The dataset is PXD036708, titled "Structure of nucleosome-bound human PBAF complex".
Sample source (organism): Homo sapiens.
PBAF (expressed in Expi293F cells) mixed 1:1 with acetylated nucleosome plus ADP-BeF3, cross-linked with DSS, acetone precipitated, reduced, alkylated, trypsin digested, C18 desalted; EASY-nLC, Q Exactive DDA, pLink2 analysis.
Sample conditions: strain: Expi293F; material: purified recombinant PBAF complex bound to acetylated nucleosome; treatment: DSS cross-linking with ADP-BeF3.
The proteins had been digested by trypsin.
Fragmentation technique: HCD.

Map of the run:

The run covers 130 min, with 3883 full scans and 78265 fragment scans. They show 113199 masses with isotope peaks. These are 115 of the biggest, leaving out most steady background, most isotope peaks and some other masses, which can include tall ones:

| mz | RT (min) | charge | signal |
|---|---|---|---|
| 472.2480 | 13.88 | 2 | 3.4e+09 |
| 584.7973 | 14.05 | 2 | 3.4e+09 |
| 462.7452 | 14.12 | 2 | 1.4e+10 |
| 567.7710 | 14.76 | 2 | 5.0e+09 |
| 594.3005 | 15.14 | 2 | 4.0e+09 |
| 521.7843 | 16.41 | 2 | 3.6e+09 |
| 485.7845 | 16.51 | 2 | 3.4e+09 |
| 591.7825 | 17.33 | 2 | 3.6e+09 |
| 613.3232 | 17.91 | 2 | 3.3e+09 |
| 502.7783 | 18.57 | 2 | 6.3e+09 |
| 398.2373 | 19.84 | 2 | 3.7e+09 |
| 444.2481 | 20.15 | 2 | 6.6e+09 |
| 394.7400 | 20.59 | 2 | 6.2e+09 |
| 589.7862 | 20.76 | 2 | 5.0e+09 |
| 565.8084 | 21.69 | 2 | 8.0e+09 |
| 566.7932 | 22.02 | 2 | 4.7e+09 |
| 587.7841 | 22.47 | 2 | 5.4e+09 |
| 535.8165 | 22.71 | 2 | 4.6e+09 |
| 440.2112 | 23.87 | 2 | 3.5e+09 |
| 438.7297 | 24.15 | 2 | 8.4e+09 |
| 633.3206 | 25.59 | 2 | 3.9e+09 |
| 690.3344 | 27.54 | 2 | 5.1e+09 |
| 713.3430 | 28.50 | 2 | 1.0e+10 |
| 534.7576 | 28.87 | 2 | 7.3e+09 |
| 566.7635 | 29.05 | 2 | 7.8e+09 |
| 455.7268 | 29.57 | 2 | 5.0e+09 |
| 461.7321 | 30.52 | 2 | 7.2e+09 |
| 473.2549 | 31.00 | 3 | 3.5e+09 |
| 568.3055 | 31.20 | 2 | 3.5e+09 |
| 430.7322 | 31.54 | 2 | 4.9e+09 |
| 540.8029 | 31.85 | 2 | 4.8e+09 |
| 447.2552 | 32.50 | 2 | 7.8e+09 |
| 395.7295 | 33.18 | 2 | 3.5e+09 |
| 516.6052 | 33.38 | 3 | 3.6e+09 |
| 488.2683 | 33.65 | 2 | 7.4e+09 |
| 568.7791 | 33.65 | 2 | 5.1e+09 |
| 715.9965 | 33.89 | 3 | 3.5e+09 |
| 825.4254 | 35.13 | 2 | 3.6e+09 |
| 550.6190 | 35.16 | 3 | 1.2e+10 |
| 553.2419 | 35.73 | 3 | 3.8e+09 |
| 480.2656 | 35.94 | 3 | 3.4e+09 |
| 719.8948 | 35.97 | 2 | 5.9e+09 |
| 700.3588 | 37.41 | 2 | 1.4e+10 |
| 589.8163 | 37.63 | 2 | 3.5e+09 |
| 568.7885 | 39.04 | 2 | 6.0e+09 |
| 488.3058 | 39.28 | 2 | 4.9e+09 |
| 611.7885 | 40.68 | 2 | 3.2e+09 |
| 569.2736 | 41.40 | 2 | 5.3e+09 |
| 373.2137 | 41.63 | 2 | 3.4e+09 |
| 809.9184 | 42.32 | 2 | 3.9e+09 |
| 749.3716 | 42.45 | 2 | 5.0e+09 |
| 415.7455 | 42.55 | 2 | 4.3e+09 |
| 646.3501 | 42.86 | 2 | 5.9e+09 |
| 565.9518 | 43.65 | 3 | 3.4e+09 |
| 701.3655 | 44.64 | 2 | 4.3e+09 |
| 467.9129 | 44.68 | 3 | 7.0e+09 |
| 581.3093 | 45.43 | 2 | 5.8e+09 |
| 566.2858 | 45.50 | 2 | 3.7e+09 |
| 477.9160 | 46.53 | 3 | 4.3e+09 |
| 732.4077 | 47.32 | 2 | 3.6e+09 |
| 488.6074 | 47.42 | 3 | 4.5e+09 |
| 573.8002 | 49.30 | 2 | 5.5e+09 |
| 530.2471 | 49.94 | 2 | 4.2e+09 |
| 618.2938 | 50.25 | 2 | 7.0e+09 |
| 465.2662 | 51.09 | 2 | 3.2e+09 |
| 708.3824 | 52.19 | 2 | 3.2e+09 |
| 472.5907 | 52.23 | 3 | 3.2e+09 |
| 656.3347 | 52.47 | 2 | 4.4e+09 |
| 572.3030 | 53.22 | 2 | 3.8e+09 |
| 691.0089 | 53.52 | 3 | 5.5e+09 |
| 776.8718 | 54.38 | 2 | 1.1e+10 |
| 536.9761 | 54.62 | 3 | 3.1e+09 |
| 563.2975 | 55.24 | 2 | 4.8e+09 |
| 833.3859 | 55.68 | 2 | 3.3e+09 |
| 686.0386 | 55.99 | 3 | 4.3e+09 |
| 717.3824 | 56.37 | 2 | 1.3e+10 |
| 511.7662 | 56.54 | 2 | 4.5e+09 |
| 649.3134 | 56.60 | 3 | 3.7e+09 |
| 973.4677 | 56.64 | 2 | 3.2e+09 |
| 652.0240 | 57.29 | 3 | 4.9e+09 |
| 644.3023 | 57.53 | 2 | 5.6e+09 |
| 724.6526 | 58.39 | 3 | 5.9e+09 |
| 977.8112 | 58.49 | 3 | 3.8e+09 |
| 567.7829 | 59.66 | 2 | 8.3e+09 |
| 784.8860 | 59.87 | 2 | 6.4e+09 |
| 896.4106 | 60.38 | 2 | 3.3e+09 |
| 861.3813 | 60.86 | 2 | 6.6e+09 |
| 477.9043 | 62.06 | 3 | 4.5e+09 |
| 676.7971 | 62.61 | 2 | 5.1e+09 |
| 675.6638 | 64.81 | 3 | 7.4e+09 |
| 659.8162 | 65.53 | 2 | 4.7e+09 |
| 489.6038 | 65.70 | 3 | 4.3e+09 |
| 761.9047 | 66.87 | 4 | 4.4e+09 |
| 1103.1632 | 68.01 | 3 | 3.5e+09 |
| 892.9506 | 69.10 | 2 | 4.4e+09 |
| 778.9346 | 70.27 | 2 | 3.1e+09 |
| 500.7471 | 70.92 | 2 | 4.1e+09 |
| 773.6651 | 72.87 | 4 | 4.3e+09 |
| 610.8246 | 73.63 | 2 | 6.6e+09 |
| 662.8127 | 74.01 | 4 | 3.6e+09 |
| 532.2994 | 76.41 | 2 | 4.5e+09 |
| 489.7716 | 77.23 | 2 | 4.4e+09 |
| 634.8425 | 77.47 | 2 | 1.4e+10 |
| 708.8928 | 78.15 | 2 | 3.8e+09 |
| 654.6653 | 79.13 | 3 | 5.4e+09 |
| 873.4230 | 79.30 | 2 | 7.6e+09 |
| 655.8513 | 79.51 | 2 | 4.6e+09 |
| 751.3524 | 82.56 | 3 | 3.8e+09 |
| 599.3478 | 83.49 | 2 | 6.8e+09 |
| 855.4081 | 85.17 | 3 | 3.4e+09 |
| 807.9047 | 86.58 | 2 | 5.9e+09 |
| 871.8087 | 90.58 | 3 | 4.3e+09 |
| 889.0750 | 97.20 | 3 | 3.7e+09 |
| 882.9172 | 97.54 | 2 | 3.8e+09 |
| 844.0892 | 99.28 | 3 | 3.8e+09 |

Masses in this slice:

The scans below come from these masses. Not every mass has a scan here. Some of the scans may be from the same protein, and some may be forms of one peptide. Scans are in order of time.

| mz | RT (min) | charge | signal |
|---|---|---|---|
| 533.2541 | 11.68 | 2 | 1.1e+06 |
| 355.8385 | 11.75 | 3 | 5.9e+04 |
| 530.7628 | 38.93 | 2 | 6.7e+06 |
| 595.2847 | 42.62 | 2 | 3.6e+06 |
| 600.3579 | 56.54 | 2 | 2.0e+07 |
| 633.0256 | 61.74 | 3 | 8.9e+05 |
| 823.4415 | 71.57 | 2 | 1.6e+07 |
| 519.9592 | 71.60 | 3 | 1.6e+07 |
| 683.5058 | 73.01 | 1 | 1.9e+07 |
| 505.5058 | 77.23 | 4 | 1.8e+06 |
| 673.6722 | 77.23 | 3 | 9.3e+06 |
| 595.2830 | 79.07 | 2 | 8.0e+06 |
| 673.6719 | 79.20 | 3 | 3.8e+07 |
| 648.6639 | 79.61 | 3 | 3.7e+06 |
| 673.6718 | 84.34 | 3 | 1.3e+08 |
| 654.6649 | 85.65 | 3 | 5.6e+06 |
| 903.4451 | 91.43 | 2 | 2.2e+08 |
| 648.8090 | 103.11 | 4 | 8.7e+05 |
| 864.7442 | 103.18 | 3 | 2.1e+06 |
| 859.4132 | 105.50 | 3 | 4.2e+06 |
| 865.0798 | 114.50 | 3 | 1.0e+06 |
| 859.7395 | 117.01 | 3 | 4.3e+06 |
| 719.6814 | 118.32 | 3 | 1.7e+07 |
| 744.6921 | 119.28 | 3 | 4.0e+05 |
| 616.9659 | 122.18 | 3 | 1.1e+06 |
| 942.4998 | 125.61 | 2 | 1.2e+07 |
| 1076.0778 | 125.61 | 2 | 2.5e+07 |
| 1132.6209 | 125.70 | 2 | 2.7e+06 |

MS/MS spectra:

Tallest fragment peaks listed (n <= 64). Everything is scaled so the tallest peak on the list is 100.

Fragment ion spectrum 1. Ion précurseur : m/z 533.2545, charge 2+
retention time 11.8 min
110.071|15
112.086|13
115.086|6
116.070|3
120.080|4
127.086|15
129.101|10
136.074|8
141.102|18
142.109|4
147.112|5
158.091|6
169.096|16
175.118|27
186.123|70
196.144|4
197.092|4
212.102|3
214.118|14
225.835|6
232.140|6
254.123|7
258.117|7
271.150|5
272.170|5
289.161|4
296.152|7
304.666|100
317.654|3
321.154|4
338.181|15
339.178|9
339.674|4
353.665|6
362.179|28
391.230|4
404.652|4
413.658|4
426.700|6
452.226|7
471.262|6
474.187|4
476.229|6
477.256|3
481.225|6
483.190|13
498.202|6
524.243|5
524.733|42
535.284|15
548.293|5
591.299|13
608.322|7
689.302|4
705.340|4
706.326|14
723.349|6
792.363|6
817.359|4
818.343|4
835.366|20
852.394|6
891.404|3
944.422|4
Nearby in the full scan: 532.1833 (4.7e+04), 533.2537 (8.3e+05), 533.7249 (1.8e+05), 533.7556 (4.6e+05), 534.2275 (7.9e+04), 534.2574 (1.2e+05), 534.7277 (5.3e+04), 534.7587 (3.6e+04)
Peak annotations:
- 112.09: immonium R-NH3
- 136.07: immonium Y
- 158.09: y1-NH3
- 175.12: y1
- 186.12: a2
- 197.09: b2-NH3
- 214.12: b2
- 271.15: internal-NR
- 296.15: y4-NH3++
- 304.67: y4++
- 321.15: y2-NH3
- 338.18: y2
- 353.67: y5-NH3++
- 362.18: y5++
- 426.70: y6++
- 476.23: y7++
- 477.26: y3-NH3
- 524.24: precursor-H2O++
- 591.30: y4-NH3
- 608.32: y4
- 706.33: y5-NH3
- 723.35: y5
- 835.37: y6-NH3
- 852.39: y6
Candidate: NVEN(+0.98)NRYR
Estimated confidence: secure, 99%

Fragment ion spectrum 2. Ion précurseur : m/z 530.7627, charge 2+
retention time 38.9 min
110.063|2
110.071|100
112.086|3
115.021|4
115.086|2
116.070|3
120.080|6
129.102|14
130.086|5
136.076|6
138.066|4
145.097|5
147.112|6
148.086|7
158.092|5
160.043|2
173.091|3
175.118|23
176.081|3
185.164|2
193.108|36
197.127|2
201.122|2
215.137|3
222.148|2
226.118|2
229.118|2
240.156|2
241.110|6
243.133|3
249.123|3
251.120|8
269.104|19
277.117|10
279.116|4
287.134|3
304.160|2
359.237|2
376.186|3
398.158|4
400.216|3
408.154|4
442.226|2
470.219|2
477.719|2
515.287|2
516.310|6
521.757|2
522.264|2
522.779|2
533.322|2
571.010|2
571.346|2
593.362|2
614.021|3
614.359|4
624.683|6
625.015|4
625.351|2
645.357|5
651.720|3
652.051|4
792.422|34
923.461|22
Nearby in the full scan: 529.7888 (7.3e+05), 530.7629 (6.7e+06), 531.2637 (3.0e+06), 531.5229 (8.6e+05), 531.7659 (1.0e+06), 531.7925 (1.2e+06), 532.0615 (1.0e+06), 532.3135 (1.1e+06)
Peak annotations:
- 110.07: immonium H
- 112.09: immonium R-NH3
- 120.08: immonium F
- 158.09: y1-NH3
- 175.12: y1
- 201.12: internal-EV-CO
- 215.14: internal-LE-CO
- 229.12: internal-EV
- 241.11: a2
- 243.13: internal-LE
- 249.12: internal-FE-CO
- 251.12: internal-MF-CO
- 269.10: b2
- 277.12: internal-FE
- 279.12: internal-MF
- 287.13: y2-NH3
- 304.16: y2
- 376.19: internal-FEV
- 398.16: b3-H2O
- 400.22: y3-NH3
- 408.15: internal-MFE
- 516.31: y4
- 521.76: precursor-H2O++
- 522.26: precursor-H2O++ M+1
- 645.36: y5
- 792.42: y6
- 923.46: y7
Candidate: HMFEVLER
Estimated confidence: secure, 99%

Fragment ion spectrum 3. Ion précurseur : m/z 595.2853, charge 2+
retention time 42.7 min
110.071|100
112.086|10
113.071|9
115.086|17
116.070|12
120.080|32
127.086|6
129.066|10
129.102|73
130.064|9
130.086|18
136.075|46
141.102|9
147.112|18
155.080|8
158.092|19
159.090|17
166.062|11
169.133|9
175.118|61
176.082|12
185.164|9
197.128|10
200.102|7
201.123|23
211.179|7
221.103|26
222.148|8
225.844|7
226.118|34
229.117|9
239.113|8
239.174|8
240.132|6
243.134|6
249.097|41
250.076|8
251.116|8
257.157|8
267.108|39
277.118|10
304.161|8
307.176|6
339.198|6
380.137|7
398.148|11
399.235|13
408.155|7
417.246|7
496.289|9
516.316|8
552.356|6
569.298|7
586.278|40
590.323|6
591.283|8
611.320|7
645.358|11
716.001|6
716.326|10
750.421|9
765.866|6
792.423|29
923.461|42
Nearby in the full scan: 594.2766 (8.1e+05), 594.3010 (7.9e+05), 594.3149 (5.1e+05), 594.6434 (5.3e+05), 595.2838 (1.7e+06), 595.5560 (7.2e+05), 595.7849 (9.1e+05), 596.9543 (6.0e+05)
Compared with scan 2, the neutral mass is about 129.05 Da heavier. The peaks in common include scan 2's y1, y2, y4, y5, y6 and y7. Moved by the same mass: scan 2's b2 to 398.15 (b3 here).
Peak annotations:
- 110.07: immonium H
- 112.09: immonium R-NH3
- 120.08: immonium F
- 158.09: y1-NH3
- 175.12: y1
- 201.12: internal-EV-CO
- 229.12: internal-EV
- 239.11: a2
- 243.13: internal-LE
- 249.10: b2-H2O
- 267.11: b2
- 277.12: internal-FE
- 304.16: y2
- 380.14: b3-H2O
- 398.15: b3
- 399.24: y3-H2O
- 408.16: internal-MFE
- 417.25: y3
- 516.32: y4
- 586.28: precursor-H2O++
- 645.36: y5
- 792.42: y6
- 923.46: y7
Candidate: EHMFEVLER
Estimated confidence: secure, 99%

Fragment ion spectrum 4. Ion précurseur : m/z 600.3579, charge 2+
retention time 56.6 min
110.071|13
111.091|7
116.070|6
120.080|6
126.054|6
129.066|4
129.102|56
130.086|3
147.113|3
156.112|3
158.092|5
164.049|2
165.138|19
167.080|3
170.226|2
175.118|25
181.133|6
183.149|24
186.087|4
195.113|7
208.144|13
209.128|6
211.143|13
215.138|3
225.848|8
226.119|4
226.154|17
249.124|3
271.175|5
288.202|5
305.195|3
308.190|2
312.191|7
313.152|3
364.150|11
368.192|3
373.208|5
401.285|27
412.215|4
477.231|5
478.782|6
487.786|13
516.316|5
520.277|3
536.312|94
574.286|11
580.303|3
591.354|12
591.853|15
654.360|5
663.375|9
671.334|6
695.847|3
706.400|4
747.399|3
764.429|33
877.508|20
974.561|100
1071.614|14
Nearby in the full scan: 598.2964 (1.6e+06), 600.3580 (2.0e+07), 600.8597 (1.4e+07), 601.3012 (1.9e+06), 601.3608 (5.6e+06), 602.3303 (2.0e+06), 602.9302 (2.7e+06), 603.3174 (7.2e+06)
Peak annotations:
- 120.08: immonium F
- 158.09: y1-NH3
- 175.12: y1
- 183.15: internal-PL-CO
- 195.11: internal-PP
- 208.14: b2-H2O
- 209.13: b2-NH3
- 211.14: internal-PL
- 215.14: internal-LT
- 226.15: b2
- 249.12: internal-TF
- 271.18: y2-NH3
- 288.20: y2
- 305.20: b3-H2O
- 312.19: internal-PLT
- 364.15: internal-TFD
- 401.29: y3
- 477.23: internal-LTFD
- 478.78: y8-H2O++
- 487.79: y8++
- 516.32: y4
- 536.31: y9++
- 574.29: internal-PLTFD
- 591.35: precursor-H2O++
- 591.85: precursor-NH3++
- 663.38: y5
- 671.33: internal-PPLTFD
- 747.40: y6-NH3
- 764.43: y6
- 877.51: y7
- 974.56: y8
- 1071.61: y9
Candidate: KPPLTFDIIR
Estimated confidence: secure, 99%

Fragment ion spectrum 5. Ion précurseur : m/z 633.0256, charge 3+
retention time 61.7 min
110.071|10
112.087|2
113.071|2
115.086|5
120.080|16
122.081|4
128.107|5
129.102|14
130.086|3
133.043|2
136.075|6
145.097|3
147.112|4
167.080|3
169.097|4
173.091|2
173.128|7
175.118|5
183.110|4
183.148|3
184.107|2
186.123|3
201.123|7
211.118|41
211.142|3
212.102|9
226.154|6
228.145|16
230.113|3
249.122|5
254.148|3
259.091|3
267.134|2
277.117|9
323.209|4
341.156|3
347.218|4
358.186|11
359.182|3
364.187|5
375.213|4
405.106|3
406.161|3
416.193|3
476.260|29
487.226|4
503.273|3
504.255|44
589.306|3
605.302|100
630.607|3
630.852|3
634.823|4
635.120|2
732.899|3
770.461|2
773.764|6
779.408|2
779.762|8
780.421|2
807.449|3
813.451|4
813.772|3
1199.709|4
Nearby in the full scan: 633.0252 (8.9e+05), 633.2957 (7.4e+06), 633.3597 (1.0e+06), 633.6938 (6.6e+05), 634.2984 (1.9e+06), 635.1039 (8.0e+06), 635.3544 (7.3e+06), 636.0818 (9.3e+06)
Peak annotations:
- 112.09: immonium R-NH3
- 120.08: immonium F
- 129.10: y1-H2O
- 130.09: y1-NH3
- 147.11: y1
- 184.11: a2
- 212.10: b2
- 341.16: b3-H2O
- 503.27: b9++
- 1199.71: y10
Candidate: PNFPNKPPLTFDIIRK
Estimated confidence: outside chance, 25%

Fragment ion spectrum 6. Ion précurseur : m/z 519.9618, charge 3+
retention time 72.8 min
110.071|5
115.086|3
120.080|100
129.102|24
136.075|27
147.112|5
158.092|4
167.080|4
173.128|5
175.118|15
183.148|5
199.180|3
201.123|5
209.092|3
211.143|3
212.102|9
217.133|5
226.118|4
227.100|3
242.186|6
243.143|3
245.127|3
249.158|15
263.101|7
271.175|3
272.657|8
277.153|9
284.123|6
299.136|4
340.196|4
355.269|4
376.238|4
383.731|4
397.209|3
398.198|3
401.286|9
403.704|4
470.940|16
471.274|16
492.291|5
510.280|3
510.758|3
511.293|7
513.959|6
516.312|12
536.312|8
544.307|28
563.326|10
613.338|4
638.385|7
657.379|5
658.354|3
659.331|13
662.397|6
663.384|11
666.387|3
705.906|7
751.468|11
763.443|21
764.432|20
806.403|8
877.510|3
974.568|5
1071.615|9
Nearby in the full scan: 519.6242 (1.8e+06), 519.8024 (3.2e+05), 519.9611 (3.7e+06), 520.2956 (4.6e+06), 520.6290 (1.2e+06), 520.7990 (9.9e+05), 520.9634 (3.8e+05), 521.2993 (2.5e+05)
Relative to scan 4, this peptide measures about 358.16 Da heavier. Shared peaks include that scan's y3, y4, y5, y6, y7, y8, y9 and y9++.
Peak annotations:
- 120.08: immonium F
- 158.09: y1-NH3
- 175.12: y1
- 217.13: a2
- 245.13: b2
- 271.18: y2-NH3
- 340.20: internal-PNK
- 401.29: y3
- 470.94: y12+++
- 471.27: y12+++ M+1
- 513.96: precursor-H2O+++
- 516.31: y4
- 536.31: y9++
- 657.38: y11++
- 663.38: y5
- 705.91: y12++
- 764.43: y6
- 877.51: y7
- 974.57: y8
- 1071.62: y9
Candidate: FPNKPPLTFDIIR
Estimated confidence: secure, 99%

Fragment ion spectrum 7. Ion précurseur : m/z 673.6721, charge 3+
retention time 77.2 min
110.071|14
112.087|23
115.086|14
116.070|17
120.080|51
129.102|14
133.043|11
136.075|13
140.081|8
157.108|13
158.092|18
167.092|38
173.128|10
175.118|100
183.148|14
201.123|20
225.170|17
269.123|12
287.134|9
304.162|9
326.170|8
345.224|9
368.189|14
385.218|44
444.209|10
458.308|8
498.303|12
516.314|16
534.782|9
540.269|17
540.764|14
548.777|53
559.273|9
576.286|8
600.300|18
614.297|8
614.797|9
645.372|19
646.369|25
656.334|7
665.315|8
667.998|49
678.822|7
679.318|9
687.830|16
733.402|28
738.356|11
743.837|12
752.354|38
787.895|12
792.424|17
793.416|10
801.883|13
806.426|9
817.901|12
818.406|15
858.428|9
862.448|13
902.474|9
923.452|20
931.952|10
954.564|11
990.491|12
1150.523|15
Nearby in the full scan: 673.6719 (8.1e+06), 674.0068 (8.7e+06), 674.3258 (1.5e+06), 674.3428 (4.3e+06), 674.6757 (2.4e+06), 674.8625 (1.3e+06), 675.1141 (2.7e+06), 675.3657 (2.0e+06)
Relative to scan 3, the neutral mass is about 829.44 Da heavier. Recurring here: scan 3's y1, y2, y4, y6 and y7.
Peak annotations:
- 110.07: immonium H
- 112.09: immonium R-NH3
- 120.08: immonium F
- 157.11: y1-H2O
- 158.09: y1-NH3
- 175.12: y1
- 287.13: y2-NH3
- 304.16: y2
- 368.19: b3-NH3
- 385.22: b3
- 498.30: b4
- 516.31: y4
- 540.27: b8-NH3++
- 548.78: b8++
- 559.27: y8++
- 614.30: b9++
- 614.80: y9-H2O++
- 645.37: b5
- 668.00: precursor-NH3+++
- 678.82: b10-H2O++
- 679.32: b10-NH3++
- 687.83: b10++
- 743.84: b11-NH3++
- 752.35: b11++
- 792.42: y6
- 801.88: b12++
- 817.90: y12++
- 818.41: y12++ M+1
- 858.43: b13++
- 902.47: b7
- 923.45: y7
- 931.95: y14++
Candidate: RLDLFQEH(+57.02)MFEVLER
Estimated confidence: probable, 90%

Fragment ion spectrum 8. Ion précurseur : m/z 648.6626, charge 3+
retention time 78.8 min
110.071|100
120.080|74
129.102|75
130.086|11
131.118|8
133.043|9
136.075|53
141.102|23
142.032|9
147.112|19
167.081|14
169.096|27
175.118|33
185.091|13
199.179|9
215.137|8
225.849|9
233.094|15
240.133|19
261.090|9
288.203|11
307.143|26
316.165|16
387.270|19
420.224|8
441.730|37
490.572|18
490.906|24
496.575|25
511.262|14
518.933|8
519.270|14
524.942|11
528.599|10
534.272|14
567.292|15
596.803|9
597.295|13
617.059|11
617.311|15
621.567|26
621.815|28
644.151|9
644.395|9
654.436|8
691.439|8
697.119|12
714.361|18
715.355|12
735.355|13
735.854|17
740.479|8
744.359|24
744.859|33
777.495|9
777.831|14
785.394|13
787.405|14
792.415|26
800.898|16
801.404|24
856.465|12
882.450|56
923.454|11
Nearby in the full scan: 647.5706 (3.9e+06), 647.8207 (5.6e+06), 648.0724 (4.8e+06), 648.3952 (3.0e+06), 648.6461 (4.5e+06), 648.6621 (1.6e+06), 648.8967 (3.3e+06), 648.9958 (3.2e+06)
Peak annotations: no ion series assigned
Candidate: no reliable match

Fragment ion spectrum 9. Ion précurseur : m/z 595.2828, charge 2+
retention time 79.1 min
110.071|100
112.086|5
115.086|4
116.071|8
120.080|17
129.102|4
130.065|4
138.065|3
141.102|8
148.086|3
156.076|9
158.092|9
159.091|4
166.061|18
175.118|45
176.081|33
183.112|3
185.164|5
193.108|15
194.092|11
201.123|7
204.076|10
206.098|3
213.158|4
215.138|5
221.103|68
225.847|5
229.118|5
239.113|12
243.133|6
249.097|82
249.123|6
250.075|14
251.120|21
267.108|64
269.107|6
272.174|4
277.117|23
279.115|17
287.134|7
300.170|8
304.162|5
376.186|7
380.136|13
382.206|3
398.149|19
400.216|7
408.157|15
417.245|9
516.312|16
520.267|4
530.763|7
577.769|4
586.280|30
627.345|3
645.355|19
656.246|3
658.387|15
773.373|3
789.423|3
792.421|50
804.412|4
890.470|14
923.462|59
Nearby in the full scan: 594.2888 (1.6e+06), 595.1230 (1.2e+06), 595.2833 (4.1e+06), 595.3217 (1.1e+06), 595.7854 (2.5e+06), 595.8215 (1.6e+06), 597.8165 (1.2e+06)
The same precursor as scan 3, but 36 min later. The peaks in common include that scan's b3, y1, y2, y3, y4, y5, y6 and y7.
Peak annotations:
- 110.07: immonium H
- 112.09: immonium R-NH3
- 120.08: immonium F
- 158.09: y1-NH3
- 175.12: y1
- 185.16: internal-VL-CO
- 201.12: internal-EV-CO
- 213.16: internal-VL
- 215.14: internal-LE-CO
- 229.12: internal-EV
- 239.11: a2
- 243.13: internal-LE
- 249.10: b2-H2O
- 249.12: internal-FE-CO
- 251.12: internal-MF-CO
- 267.11: b2
- 269.11: internal-HM
- 277.12: internal-FE
- 279.12: internal-MF
- 287.13: y2-NH3
- 304.16: y2
- 376.19: internal-FEV
- 380.14: b3-H2O
- 398.15: b3
- 400.22: y3-NH3
- 408.16: internal-MFE
- 417.25: y3
- 516.31: y4
- 530.76: y8++
- 586.28: precursor-H2O++
- 627.35: y5-H2O
- 645.36: y5
- 656.25: b5-H2O
- 792.42: y6
- 923.46: y7
Candidate: EHMFEVLER
Estimated confidence: secure, 99%

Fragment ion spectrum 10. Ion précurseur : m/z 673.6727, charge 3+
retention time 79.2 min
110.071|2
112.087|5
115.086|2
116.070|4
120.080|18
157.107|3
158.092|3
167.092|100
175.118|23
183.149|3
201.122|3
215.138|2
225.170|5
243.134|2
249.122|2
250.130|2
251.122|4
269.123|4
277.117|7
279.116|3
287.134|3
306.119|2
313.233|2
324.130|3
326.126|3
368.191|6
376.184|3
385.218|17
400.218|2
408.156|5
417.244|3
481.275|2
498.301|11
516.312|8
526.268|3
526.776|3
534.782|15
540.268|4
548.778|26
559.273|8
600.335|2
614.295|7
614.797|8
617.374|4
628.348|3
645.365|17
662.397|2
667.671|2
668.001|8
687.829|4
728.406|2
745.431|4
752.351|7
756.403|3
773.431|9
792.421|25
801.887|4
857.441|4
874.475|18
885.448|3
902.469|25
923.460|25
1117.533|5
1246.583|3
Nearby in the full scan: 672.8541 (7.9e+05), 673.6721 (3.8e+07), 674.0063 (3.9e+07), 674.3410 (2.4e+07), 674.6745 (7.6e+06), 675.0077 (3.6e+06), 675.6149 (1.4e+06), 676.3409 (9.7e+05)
The same precursor as scan 7, but 2 min later. The peaks in common include that scan's b10++, b11++, b12++, y1, y4, y6, y7 and y8++.
Peak annotations:
- 110.07: immonium H
- 112.09: immonium R-NH3
- 120.08: immonium F
- 157.11: y1-H2O
- 158.09: y1-NH3
- 175.12: y1
- 215.14: internal-LE-CO
- 243.13: internal-LE
- 249.12: internal-FE-CO
- 251.12: internal-MF-CO
- 277.12: internal-FE
- 279.12: internal-MF
- 287.13: y2-NH3
- 306.12: internal-EH(+57.02)-H2O
- 324.13: internal-EH(+57.02)
- 326.13: internal-H(+57.02)M
- 368.19: b3-NH3
- 376.18: internal-DLF
- 385.22: b3
- 400.22: y3-NH3
- 408.16: internal-MFE
- 417.24: y3
- 481.28: b4-NH3
- 498.30: b4
- 516.31: y4
- 540.27: b8-NH3++
- 548.78: b8++
- 559.27: y8++
- 614.30: b9++
- 614.80: b9++ M+1
- 617.37: a5
- 628.35: b5-NH3
- 645.37: b5
- 667.67: precursor-H2O+++
- 668.00: precursor-NH3+++
- 687.83: b10++
- 745.43: a6
- 752.35: b11++
- 756.40: b6-NH3
- 773.43: b6
- 792.42: y6
- 801.89: b12++
- 874.48: a7
- 885.45: b7-NH3
- 902.47: b7
- 923.46: y7
- 1117.53: y8
- 1246.58: y9
Candidate: RLDLFQEH(+57.02)MFEVLER
Estimated confidence: probable, 90%

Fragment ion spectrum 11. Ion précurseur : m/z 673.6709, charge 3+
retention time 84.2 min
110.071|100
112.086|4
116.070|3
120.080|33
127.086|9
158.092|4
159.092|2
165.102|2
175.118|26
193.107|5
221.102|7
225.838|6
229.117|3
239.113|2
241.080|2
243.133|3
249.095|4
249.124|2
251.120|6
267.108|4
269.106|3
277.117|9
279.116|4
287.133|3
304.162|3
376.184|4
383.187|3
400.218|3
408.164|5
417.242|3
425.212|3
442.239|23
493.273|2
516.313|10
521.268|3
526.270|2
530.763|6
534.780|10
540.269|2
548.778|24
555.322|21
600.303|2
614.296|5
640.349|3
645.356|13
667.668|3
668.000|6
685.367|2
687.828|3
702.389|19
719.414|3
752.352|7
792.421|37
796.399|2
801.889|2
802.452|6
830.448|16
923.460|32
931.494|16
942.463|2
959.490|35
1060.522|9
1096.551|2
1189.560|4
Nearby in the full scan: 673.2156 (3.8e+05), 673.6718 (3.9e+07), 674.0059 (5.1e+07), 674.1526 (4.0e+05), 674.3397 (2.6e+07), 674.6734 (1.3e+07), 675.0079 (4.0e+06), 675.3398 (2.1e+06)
Same precursor as scan 7, but 7 min later. A modification may sit on another residue here, which would move the fragments between the two sites. The peaks in common include scan 7's b10++, b11++, b12++, y1, y2, y4, y6 and y7.
Peak annotations:
- 110.07: immonium H
- 112.09: immonium R-NH3
- 120.08: immonium F
- 158.09: y1-NH3
- 175.12: y1
- 229.12: internal-LD
- 239.11: internal-EH-CO
- 243.13: internal-LE
- 249.10: internal-EH-H2O
- 249.12: internal-FE-CO
- 251.12: internal-MF-CO
- 267.11: internal-EH
- 269.11: internal-HM
- 277.12: internal-FE
- 279.12: internal-MF
- 287.13: y2-NH3
- 304.16: y2
- 376.18: internal-DLF
- 400.22: y3-NH3
- 417.24: y3
- 425.21: b3-NH3
- 442.24: b3
- 516.31: y4
- 530.76: y8++
- 540.27: b8-NH3++
- 548.78: b8++
- 555.32: b4
- 614.30: b9++
- 645.36: y5
- 667.67: precursor-H2O+++
- 668.00: precursor-NH3+++
- 685.37: b5-NH3
- 687.83: b10++
- 702.39: b5
- 752.35: b11++
- 792.42: y6
- 801.89: b12++
- 802.45: a6
- 830.45: b6
- 923.46: y7
- 931.49: a7
- 942.46: b7-NH3
- 959.49: b7
- 1060.52: y8
- 1096.55: b8
- 1189.56: y9
Candidate: (+57.02)-RLDLFQEHMFEVLER
Estimated confidence: favoured, 65%
Other possibilities: RLD(+57.02)LFQEHMFEVLER - outside chance, 5%
These differ only in where the modification sits.

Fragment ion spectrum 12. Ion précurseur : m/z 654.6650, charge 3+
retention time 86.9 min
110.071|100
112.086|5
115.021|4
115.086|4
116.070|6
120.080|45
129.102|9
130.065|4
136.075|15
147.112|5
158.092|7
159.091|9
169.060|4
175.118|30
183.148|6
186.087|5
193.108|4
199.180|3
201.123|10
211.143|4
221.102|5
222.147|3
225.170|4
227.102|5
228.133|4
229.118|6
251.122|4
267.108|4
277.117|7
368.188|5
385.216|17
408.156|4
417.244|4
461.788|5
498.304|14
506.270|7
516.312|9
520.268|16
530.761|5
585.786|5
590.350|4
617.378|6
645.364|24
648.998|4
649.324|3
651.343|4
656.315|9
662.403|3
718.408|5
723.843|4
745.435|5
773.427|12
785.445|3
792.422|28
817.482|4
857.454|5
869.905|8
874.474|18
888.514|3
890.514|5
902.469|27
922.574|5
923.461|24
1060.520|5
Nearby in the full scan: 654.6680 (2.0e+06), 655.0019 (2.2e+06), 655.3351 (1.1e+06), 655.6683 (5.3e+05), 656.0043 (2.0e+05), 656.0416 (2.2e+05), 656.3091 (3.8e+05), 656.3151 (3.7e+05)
Compared with scan 7, this peptide measures about 57.02 Da lighter. The peaks in common include that scan's b3, b4, b5, b7, y1, y4, y6 and y7. Shifted by that mass, divided by the ion's charge: that scan's b8++ to 520.27, b9++ to 585.79, b11++ to 723.84, y8++ to 530.76.
Peak annotations:
- 110.07: immonium H
- 112.09: immonium R-NH3
- 120.08: immonium F
- 158.09: y1-NH3
- 175.12: y1
- 201.12: internal-LD-CO
- 229.12: internal-LD
- 267.11: internal-EH
- 277.12: internal-FE
- 368.19: b3-NH3
- 385.22: b3
- 408.16: internal-MFE
- 417.24: y3
- 498.30: b4
- 516.31: y4
- 520.27: b8++
- 530.76: y8++
- 585.79: b9++
- 617.38: a5
- 645.36: b5
- 723.84: b11++
- 745.44: a6
- 773.43: b6
- 792.42: y6
- 874.47: a7
- 902.47: b7
- 923.46: y7
- 1060.52: y8
Candidate: RLDLFQEHMFEVLER
Estimated confidence: secure, 99%

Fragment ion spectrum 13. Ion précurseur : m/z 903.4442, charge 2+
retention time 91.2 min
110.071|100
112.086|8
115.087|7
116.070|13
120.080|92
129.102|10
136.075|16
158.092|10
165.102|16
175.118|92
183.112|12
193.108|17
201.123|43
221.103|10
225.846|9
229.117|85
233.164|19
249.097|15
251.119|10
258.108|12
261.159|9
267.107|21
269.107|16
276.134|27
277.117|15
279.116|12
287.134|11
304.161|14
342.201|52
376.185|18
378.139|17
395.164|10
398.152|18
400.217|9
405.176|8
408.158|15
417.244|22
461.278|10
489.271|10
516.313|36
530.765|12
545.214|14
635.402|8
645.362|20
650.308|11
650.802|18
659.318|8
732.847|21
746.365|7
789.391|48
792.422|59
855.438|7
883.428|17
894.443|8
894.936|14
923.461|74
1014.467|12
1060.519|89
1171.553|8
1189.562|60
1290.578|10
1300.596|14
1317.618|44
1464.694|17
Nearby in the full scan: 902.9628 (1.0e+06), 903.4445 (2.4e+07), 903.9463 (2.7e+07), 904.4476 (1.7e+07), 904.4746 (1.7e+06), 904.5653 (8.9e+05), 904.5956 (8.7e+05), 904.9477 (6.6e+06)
Relative to scan 12, the neutral mass is about 156.10 Da lighter. The peaks in common include that scan's y1, y3, y4, y6, y7, y8 and y8++. Shifted by that mass: scan 12's b3 to 229.12 (b2 here), b4 to 342.20 (b3 here), b5 to 489.27 (b4 here), b7 to 746.37 (b6 here).
Peak annotations:
- 110.07: immonium H
- 112.09: immonium R-NH3
- 120.08: immonium F
- 158.09: y1-NH3
- 175.12: y1
- 201.12: a2
- 229.12: b2
- 233.16: internal-LF-CO
- 249.10: internal-EH-H2O
- 251.12: internal-MF-CO
- 258.11: internal-QE
- 261.16: internal-LF
- 267.11: internal-EH
- 269.11: internal-HM
- 276.13: internal-FQ
- 277.12: internal-FE
- 279.12: internal-MF
- 287.13: y2-NH3
- 304.16: y2
- 342.20: b3
- 376.19: internal-DLF
- 395.16: internal-QEH
- 400.22: y3-NH3
- 405.18: internal-FQE
- 408.16: internal-MFE
- 417.24: y3
- 461.28: a4
- 489.27: b4
- 516.31: y4
- 530.77: y8++
- 545.21: internal-EHMF
- 650.31: y10-H2O++
- 650.80: y10-NH3++
- 659.32: y10++
- 732.85: y11++
- 746.37: b6
- 789.39: y12++
- 792.42: y6
- 855.44: a7
- 883.43: b7
- 894.44: precursor-H2O++
- 894.94: precursor-NH3++
- 923.46: y7
- 1014.47: b8
- 1060.52: y8
- 1171.55: y9-H2O
- 1189.56: y9
- 1290.58: b10
- 1300.60: y10-NH3
- 1317.62: y10
- 1464.69: y11
Candidate: LDLFQEHMFEVLER
Estimated confidence: secure, 99%

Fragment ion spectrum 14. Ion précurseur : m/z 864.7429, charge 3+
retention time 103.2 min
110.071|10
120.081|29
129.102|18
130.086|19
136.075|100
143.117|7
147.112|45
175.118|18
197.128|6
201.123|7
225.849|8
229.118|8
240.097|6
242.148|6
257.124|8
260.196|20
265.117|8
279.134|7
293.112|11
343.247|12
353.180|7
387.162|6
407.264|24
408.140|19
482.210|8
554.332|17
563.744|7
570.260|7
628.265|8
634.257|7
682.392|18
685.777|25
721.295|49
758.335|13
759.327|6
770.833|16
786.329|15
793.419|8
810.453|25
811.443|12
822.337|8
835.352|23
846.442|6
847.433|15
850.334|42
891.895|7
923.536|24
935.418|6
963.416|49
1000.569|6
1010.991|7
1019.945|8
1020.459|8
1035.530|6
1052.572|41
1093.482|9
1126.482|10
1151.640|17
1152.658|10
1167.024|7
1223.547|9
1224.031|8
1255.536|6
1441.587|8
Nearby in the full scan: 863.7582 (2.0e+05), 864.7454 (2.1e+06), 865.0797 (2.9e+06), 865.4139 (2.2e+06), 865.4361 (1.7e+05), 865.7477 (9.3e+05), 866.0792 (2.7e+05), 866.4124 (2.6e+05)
Peak annotations:
- 120.08: immonium F
- 129.10: y1-H2O
- 130.09: y1-NH3
- 136.08: immonium Y
- 147.11: y1
- 201.12: internal-VE-CO
- 229.12: internal-VE
- 242.15: internal-LQ
- 257.12: internal-QQ
- 260.20: y2
- 265.12: internal-YE-CO
- 293.11: internal-YE
- 407.26: y3
- 408.14: internal-YED
- 482.21: b8++
- 554.33: y4
- 563.74: b9++
- 570.26: b5-CH4SO
- 628.27: b10++
- 634.26: b5
- 682.39: y5
- 685.78: b11++
- 721.30: b6
- 770.83: b13++
- 793.42: y6-NH3
- 810.45: y6
- 822.34: a7
- 835.35: b14++
- 850.33: b7
- 891.90: b15++
- 923.54: y7
- 935.42: a8
- 963.42: b8
- 1019.95: b17++
- 1052.57: y8
- 1093.48: b18++
- 1126.48: b9
- 1151.64: y9
- 1167.02: b19++
- 1223.55: b20++
- 1255.54: b10
- 1441.59: b12
Candidate: M(+15.99)NRTDSEIYEDAVELQQFFIK
Estimated confidence: secure, 99%

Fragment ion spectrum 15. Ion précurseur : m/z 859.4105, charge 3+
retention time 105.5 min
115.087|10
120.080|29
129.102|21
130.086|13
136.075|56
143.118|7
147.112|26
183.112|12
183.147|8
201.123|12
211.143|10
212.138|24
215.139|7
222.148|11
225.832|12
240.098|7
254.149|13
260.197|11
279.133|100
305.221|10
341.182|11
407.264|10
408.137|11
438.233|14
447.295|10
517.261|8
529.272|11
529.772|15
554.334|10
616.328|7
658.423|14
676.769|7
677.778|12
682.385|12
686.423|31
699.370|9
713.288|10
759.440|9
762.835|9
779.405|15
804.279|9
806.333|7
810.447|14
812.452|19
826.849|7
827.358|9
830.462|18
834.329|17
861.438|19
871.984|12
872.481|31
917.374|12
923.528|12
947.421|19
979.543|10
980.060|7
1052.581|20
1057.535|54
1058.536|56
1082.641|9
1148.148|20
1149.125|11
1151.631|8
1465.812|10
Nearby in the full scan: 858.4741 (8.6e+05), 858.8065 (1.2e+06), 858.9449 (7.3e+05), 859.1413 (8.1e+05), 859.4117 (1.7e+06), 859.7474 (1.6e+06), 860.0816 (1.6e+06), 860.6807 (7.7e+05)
Relative to scan 14, the neutral mass is about 16.00 Da lighter. Recurring here: scan 14's y2, y3, y4, y5, y6, y7, y8 and y9. Shifted by that mass, divided by the ion's charge: that scan's b7 to 834.33, b8 to 947.42, b11++ to 677.78, b13++ to 762.84, b14++ to 827.36.
Peak annotations:
- 120.08: immonium F
- 129.10: y1-H2O
- 130.09: y1-NH3
- 136.08: immonium Y
- 147.11: y1
- 260.20: y2
- 407.26: y3
- 408.14: internal-YED
- 554.33: y4
- 677.78: b11++
- 682.39: y5
- 713.29: b12++
- 762.84: b13++
- 810.45: y6
- 827.36: b14++
- 834.33: b7
- 923.53: y7
- 947.42: b8
- 1052.58: y8
- 1151.63: y9
Candidate: MNRTDSEIYEDAVELQQFFIK
Estimated confidence: secure, 99%

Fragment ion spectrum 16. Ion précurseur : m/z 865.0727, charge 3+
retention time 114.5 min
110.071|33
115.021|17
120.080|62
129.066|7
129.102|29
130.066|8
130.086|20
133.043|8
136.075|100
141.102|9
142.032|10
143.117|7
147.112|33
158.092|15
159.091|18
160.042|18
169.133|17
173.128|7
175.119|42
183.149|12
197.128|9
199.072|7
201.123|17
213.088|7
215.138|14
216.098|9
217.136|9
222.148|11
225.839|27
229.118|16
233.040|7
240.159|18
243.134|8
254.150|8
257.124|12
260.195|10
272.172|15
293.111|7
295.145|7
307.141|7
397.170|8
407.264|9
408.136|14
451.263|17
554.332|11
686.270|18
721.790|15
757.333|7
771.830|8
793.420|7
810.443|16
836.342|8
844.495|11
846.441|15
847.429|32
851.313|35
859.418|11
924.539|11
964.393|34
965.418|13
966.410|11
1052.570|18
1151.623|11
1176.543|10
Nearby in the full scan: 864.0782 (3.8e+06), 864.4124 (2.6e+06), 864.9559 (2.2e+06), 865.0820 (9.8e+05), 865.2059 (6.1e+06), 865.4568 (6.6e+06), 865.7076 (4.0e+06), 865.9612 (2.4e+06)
Compared with scan 14, the neutral mass is about 0.99 Da heavier. The peaks in common include scan 14's y1, y2, y3, y4, y6, y8 and y9. Moved by the same mass, divided by the ion's charge: scan 14's b7 to 851.31, b8 to 964.39, b11++ to 686.27.
Peak annotations:
- 120.08: immonium F
- 129.10: y1-H2O
- 130.09: y1-NH3
- 136.08: immonium Y
- 147.11: y1
- 199.07: b2-CH4SO
- 260.20: y2
- 407.26: y3
- 408.14: internal-YED
- 554.33: y4
- 686.27: b11++
- 721.79: b12++
- 793.42: y6-NH3
- 810.44: y6
- 851.31: b7
- 964.39: b8
- 1052.57: y8
- 1151.62: y9
Candidate: M(+15.99)N(+0.98)RTDSEIYEDAVELQQFFIK
Estimated confidence: probable, 90%

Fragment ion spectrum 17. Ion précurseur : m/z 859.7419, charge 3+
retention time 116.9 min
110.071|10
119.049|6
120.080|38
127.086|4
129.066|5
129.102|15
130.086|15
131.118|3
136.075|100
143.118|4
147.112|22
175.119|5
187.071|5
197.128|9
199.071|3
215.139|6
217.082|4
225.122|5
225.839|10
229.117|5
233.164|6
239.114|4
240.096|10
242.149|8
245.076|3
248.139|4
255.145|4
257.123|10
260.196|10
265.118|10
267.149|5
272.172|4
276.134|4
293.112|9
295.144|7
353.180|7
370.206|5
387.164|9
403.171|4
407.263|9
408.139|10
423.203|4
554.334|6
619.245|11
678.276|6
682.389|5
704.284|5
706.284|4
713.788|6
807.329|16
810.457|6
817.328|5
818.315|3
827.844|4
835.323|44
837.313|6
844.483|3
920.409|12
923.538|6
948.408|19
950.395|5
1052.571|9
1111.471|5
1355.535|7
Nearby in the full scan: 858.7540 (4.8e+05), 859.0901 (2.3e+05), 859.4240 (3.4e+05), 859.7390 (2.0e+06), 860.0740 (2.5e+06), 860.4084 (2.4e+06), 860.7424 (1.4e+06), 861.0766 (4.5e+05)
Compared with scan 15, this peptide measures about 0.99 Da heavier. Recurring here: scan 15's y1, y2, y3, y4, y5, y6, y7 and y8. Moved by the same mass, divided by the ion's charge: scan 15's b7 to 835.32, b8 to 948.41, b11++ to 678.28, b12++ to 713.79, b14++ to 827.84.
Peak annotations:
- 120.08: immonium F
- 129.10: y1-H2O
- 130.09: y1-NH3
- 136.08: immonium Y
- 147.11: y1
- 187.07: internal-DA
- 199.07: internal-TD-H2O
- 217.08: internal-TD
- 229.12: internal-VE
- 242.15: internal-LQ
- 245.08: internal-ED
- 248.14: internal-QF-CO
- 257.12: internal-QQ
- 260.20: y2
- 265.12: internal-YE-CO
- 267.15: internal-FF-CO
- 276.13: internal-QF
- 293.11: internal-YE
- 295.14: internal-FF
- 370.21: internal-LQQ
- 403.17: b3
- 407.26: y3
- 408.14: internal-YED
- 423.20: internal-QFF
- 554.33: y4
- 619.25: b5
- 678.28: b11++
- 682.39: y5
- 706.28: b6
- 713.79: b12++
- 807.33: a7
- 810.46: y6
- 817.33: b7-H2O
- 827.84: b14++
- 835.32: b7
- 920.41: a8
- 923.54: y7
- 948.41: b8
- 1052.57: y8
- 1111.47: b9
- 1355.54: b11
Candidate: MN(+0.98)RTDSEIYEDAVELQQFFIK
Estimated confidence: probable, 95%

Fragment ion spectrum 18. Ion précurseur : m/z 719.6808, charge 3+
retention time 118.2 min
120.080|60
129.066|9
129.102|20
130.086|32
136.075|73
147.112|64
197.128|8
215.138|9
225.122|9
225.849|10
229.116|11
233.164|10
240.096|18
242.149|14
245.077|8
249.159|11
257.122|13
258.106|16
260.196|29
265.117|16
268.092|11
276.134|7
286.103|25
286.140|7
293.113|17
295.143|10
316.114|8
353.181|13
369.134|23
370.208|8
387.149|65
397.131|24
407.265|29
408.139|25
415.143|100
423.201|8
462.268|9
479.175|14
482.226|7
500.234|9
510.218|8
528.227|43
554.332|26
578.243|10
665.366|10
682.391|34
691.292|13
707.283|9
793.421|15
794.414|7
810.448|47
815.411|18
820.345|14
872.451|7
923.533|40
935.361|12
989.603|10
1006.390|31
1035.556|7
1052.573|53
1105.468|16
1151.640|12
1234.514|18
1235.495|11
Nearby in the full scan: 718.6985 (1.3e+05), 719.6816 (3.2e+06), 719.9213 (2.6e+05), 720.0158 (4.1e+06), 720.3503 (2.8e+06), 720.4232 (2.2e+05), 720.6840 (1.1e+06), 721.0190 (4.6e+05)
Peak annotations:
- 120.08: immonium F
- 129.10: y1-H2O
- 130.09: y1-NH3
- 136.08: immonium Y
- 147.11: y1
- 229.12: internal-VE
- 242.15: internal-LQ
- 245.08: internal-ED
- 257.12: internal-QQ
- 258.11: a3
- 260.20: y2
- 265.12: internal-YE-CO
- 268.09: b3-H2O
- 276.13: internal-QF
- 286.10: b3
- 286.14: internal-DAV
- 293.11: internal-YE
- 295.14: internal-FF
- 316.11: internal-EDA
- 370.21: internal-LQQ
- 387.15: a4
- 397.13: b4-H2O
- 407.27: y3
- 408.14: internal-YED
- 415.14: b4
- 423.20: internal-QFF
- 462.27: y7++
- 479.18: internal-YEDA
- 500.23: a5
- 510.22: b5-H2O
- 528.23: b5
- 554.33: y4
- 665.37: y5-NH3
- 682.39: y5
- 691.29: b6
- 793.42: y6-NH3
- 810.45: y6
- 815.41: y13++
- 923.53: y7
- 935.36: b8
- 1006.39: b9
- 1035.56: y8-NH3
- 1052.57: y8
- 1105.47: b10
- 1151.64: y9
- 1234.51: b11
Candidate: TD(-18.01)SEIYEDAVELQQFFIK
Estimated confidence: outside chance, 35%
Other possibilities: T(-18.01)DSEIYEDAVELQQFFIK - outside chance, 30%; TDS(-18.01)EIYEDAVELQQFFIK - outside chance, 25%
These differ only in where the modification sits.

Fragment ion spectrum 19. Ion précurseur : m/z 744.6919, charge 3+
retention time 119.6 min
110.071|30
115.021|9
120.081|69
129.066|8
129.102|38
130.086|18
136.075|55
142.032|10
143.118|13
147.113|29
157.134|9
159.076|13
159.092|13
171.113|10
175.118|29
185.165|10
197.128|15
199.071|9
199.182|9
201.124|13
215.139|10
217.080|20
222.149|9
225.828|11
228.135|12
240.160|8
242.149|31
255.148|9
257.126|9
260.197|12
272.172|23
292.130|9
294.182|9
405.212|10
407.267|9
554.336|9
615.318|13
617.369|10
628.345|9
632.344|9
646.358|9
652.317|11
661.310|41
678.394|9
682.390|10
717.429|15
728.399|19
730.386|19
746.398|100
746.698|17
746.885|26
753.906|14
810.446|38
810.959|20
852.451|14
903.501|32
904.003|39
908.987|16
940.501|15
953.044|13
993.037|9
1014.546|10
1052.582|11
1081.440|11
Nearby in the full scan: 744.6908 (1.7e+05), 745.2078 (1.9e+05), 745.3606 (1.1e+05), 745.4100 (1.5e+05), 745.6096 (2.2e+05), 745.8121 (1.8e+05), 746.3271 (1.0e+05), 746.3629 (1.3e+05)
Peak annotations:
- 120.08: immonium F
- 129.10: y1-H2O
- 130.09: y1-NH3
- 136.08: immonium Y
- 147.11: y1
- 199.07: b2-H2O
- 217.08: b2
- 260.20: y2
- 407.27: y3
- 554.34: y4
- 682.39: y5
- 810.45: y6
- 1052.58: y8
- 1081.44: b9
Candidate: TDSEIYE(+57.02)DAVELQQFFIK
Estimated confidence: outside chance, 20%
Other possibilities: TDSE(+57.02)IYEDAVELQQFFIK - outside chance, 20%; (+57.02)-TDSEIYEDAVELQQFFIK - outside chance, 20%; TDSEIYED(+57.02)AVELQQFFIK - outside chance, 15%
These differ only in where the modification sits.

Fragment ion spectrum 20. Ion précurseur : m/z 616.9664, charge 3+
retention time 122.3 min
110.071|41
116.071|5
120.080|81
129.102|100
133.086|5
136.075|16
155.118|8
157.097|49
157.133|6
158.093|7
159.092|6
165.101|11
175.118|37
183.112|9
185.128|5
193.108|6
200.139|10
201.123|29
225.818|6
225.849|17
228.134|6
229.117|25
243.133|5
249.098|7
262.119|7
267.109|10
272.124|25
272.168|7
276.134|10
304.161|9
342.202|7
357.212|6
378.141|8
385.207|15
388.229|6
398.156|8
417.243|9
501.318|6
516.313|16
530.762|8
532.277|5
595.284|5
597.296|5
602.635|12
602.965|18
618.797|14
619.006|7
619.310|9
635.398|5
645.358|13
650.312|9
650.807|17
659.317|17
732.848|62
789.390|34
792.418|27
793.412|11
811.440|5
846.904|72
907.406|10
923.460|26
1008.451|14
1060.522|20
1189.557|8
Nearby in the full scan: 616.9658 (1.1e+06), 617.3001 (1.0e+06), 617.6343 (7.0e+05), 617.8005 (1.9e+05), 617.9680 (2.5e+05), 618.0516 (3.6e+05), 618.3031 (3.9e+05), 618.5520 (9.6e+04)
Relative to scan 13, this peptide measures about 43.00 Da heavier. Recurring here: that scan's y4, y6, y7, y8, y8++, y9, y10++ and y11++. Moved by the same mass: that scan's b2 to 272.12, b3 to 385.21, b4 to 532.28.
Peak annotations:
- 110.07: immonium H
- 120.08: immonium F
- 129.10: a1
- 157.10: b1
- 158.09: y1-NH3
- 175.12: y1
- 201.12: internal-DL-CO
- 229.12: internal-DL
- 243.13: internal-LE
- 249.10: internal-EH-H2O
- 267.11: internal-EH
- 272.12: b2
- 276.13: internal-FQ
- 304.16: y2
- 342.20: internal-EVL
- 357.21: a3
- 385.21: b3
- 417.24: y3
- 516.31: y4
- 530.76: y8++
- 532.28: b4
- 595.28: y9++
- 645.36: y5
- 650.31: y10-H2O++
- 650.81: y10-NH3++
- 659.32: y10++
- 732.85: y11++
- 792.42: y6
- 846.90: y13++
- 923.46: y7
- 1060.52: y8
- 1189.56: y9
Candidate: (+43.01)-LDLFQEHMFEVLER
Estimated confidence: probable, 90%

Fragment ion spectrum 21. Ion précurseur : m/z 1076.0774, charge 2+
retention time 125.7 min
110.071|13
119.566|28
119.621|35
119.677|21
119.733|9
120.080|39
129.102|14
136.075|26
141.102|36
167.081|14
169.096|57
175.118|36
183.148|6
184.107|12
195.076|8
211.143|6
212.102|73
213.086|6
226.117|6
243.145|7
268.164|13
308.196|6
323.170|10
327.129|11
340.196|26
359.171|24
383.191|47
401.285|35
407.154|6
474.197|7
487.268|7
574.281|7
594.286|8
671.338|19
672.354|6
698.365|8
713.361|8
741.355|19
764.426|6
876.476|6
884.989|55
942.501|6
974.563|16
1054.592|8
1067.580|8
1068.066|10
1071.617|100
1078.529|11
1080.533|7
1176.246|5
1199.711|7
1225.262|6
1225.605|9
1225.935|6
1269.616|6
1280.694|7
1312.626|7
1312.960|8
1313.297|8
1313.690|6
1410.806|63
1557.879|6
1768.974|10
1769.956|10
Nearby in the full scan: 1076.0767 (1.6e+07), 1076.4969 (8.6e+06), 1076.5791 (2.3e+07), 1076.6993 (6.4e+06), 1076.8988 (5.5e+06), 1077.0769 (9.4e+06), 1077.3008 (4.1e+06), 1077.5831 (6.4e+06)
Compared with scan 6, the neutral mass is about 593.28 Da heavier. Recurring here: scan 6's y1, y3, y6, y8 and y9.
Peak annotations:
- 120.08: immonium F
- 141.10: a2
- 169.10: b2
- 175.12: y1
- 183.15: internal-PL-CO
- 184.11: internal-PN-CO
- 211.14: internal-PL
- 212.10: internal-PN
- 213.09: internal-DP
- 243.15: internal-NK
- 268.16: b3
- 308.20: internal-PPL
- 327.13: internal-DPN
- 340.20: internal-PNK
- 359.17: internal-PNF
- 383.19: b4
- 401.29: y3
- 474.20: internal-DPNF
- 487.27: internal-FPNK
- 574.28: internal-PLTFD
- 594.29: b6
- 671.34: internal-PPLTFD
- 698.37: internal-PNFPNK
- 713.36: a7
- 741.36: b7
- 764.43: y6
- 876.48: y15-NH3++
- 884.99: y15++
- 942.50: y16++
- 974.56: y8
- 1054.59: y9-NH3
- 1071.62: y9
- 1199.71: y10
- 1410.81: y12
- 1557.88: y13
- 1768.97: y15
Candidate: PAVDPNFPNKPPLTFDIIR
Estimated confidence: secure, 99%

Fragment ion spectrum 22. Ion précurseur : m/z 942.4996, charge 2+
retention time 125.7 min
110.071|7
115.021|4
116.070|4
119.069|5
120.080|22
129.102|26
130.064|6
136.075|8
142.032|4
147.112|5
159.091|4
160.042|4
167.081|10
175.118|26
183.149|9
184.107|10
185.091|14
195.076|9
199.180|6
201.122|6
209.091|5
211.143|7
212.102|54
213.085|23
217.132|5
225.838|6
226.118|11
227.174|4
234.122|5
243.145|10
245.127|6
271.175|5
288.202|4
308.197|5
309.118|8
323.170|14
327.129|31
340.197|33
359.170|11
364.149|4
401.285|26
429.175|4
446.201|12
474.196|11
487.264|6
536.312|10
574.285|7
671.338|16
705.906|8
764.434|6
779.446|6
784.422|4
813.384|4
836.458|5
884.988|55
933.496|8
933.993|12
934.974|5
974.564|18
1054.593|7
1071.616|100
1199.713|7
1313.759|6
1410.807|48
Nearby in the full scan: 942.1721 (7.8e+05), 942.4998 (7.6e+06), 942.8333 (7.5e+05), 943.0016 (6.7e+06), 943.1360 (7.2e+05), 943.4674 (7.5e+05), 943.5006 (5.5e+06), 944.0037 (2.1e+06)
Compared with scan 21, this peptide measures about 267.16 Da lighter. The two peak together, so the shorter may have broken off the longer in the ion source. Shared peaks include scan 21's y1, y3, y6, y8, y9, y10, y12 and y15++. Shifted by that mass: scan 21's b6 to 327.13 (b3 here), b7 to 474.20 (b4 here).
Peak annotations:
- 120.08: immonium F
- 175.12: y1
- 183.15: internal-PL-CO
- 184.11: internal-PN-CO
- 185.09: a2
- 195.08: b2-H2O
- 199.18: internal-II-CO
- 211.14: internal-PL
- 212.10: internal-PN
- 213.09: b2
- 217.13: internal-FP-CO
- 227.17: internal-II
- 243.15: internal-NK
- 245.13: internal-FP
- 271.18: y2-NH3
- 288.20: y2
- 308.20: internal-PPL
- 309.12: b3-H2O
- 327.13: b3
- 340.20: internal-PNK
- 359.17: internal-PNF
- 364.15: internal-TFD
- 401.29: y3
- 446.20: a4
- 474.20: b4
- 487.26: internal-FPNK
- 536.31: y9++
- 574.29: internal-PLTFD
- 671.34: internal-PPLTFD
- 705.91: y12++
- 764.43: y6
- 779.45: y13++
- 813.38: b7
- 836.46: y14++
- 884.99: y15++
- 933.50: precursor-H2O++
- 933.99: precursor-NH3++
- 974.56: y8
- 1054.59: y9-NH3
- 1071.62: y9
- 1199.71: y10
- 1313.76: y11
- 1410.81: y12
Candidate: DPNFPNKPPLTFDIIR
Estimated confidence: secure, 99%

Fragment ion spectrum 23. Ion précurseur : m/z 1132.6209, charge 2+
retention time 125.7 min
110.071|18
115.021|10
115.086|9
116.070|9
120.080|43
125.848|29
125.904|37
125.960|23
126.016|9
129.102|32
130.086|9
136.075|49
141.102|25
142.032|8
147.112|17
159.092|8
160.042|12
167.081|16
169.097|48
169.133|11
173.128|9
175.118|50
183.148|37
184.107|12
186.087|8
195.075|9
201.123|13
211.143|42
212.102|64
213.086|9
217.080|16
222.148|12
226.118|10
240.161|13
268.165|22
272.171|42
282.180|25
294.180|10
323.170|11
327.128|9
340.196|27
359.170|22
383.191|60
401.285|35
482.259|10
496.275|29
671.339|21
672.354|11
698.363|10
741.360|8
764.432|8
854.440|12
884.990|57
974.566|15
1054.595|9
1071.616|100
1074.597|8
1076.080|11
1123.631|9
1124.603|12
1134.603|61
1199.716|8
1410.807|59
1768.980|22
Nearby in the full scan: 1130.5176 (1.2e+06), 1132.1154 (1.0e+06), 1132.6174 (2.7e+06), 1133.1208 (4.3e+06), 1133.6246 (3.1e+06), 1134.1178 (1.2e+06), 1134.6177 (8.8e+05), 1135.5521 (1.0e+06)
Compared with scan 21, the neutral mass is about 113.09 Da heavier. Shared peaks include scan 21's y3, y6, y8, y9, y10, y12, y15 and y15++. Moved by the same mass: that scan's b2 to 282.18 (b3 here), b4 to 496.28 (b5 here), b7 to 854.44 (b8 here).
Peak annotations:
- 120.08: immonium F
- 175.12: y1
- 183.15: a2
- 211.14: b2
- 268.17: internal-PAV
- 282.18: b3
- 327.13: internal-DPN
- 340.20: internal-PNK
- 359.17: internal-PNF
- 383.19: internal-PAVD
- 401.29: y3
- 496.28: b5
- 671.34: internal-PPLTFD
- 698.36: internal-PNFPNK
- 764.43: y6
- 854.44: b8
- 884.99: y15++
- 974.57: y8
- 1054.60: y9-NH3
- 1071.62: y9
- 1076.08: y19++
- 1199.72: y10
- 1410.81: y12
- 1768.98: y15
Candidate: IPAVDPNFPNKPPLTFDIIR
Estimated confidence: secure, 99%

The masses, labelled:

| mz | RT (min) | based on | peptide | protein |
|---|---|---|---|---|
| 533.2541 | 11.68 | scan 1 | NVEN(+0.98)NRYR | PBRM1 |
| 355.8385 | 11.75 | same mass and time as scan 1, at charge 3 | NVEN(+0.98)NRYR | PBRM1 |
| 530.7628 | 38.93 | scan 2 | HMFEVLER | PBRM1 |
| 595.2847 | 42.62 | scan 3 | EHMFEVLER | PBRM1 |
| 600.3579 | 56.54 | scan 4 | KPPLTFDIIR | PBRM1 |
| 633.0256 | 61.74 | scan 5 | PNFPNKPPLTFDIIRK (only a guess) | PBRM1, if the peptide is right |
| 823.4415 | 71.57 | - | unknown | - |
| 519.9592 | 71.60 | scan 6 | FPNKPPLTFDIIR | PBRM1 |
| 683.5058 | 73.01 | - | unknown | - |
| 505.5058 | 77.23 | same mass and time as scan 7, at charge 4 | RLDLFQEH(+57.02)MFEVLER | PBRM1 |
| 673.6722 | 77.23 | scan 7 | RLDLFQEH(+57.02)MFEVLER | PBRM1 |
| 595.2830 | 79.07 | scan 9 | EHMFEVLER | PBRM1 |
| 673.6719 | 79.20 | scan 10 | RLDLFQEH(+57.02)MFEVLER | PBRM1 |
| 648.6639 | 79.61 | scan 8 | unknown | - |
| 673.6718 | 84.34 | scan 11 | (+57.02)-RLDLFQEHMFEVLER (uncertain) | PBRM1, if the peptide is right |
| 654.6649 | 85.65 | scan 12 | RLDLFQEHMFEVLER | PBRM1 |
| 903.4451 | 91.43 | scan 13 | LDLFQEHMFEVLER | PBRM1 |
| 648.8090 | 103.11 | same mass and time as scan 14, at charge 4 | M(+15.99)NRTDSEIYEDAVELQQFFIK | PBRM1 |
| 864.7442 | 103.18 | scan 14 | M(+15.99)NRTDSEIYEDAVELQQFFIK | PBRM1 |
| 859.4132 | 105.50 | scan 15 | MNRTDSEIYEDAVELQQFFIK | PBRM1 |
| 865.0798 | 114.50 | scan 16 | M(+15.99)N(+0.98)RTDSEIYEDAVELQQFFIK | PBRM1 |
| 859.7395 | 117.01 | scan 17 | MN(+0.98)RTDSEIYEDAVELQQFFIK | PBRM1 |
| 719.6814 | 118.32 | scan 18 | TD(-18.01)SEIYEDAVELQQFFIK (site uncertain) | PBRM1 |
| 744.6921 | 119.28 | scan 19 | TDSEIYE(+57.02)DAVELQQFFIK (only a guess) | PBRM1, if the peptide is right |
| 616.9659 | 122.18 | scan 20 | (+43.01)-LDLFQEHMFEVLER | PBRM1 |
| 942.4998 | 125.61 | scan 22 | DPNFPNKPPLTFDIIR | PBRM1 |
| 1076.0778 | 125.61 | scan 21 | PAVDPNFPNKPPLTFDIIR | PBRM1 |
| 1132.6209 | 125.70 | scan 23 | IPAVDPNFPNKPPLTFDIIR | PBRM1 |

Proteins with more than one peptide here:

- Scans 1, 2, 3, 4, 6, 7, 9, 10, 12, 13, 14, 15, 16, 17, 18, 20, 21, 22 and 23: 12 peptides of Protein polybromo-1 (PBRM1, Q86U86). These scans cover residues 807-826, 828-850 and 854-874 of its 1689 residues. Scans 5, 11 and 19 may belong here too.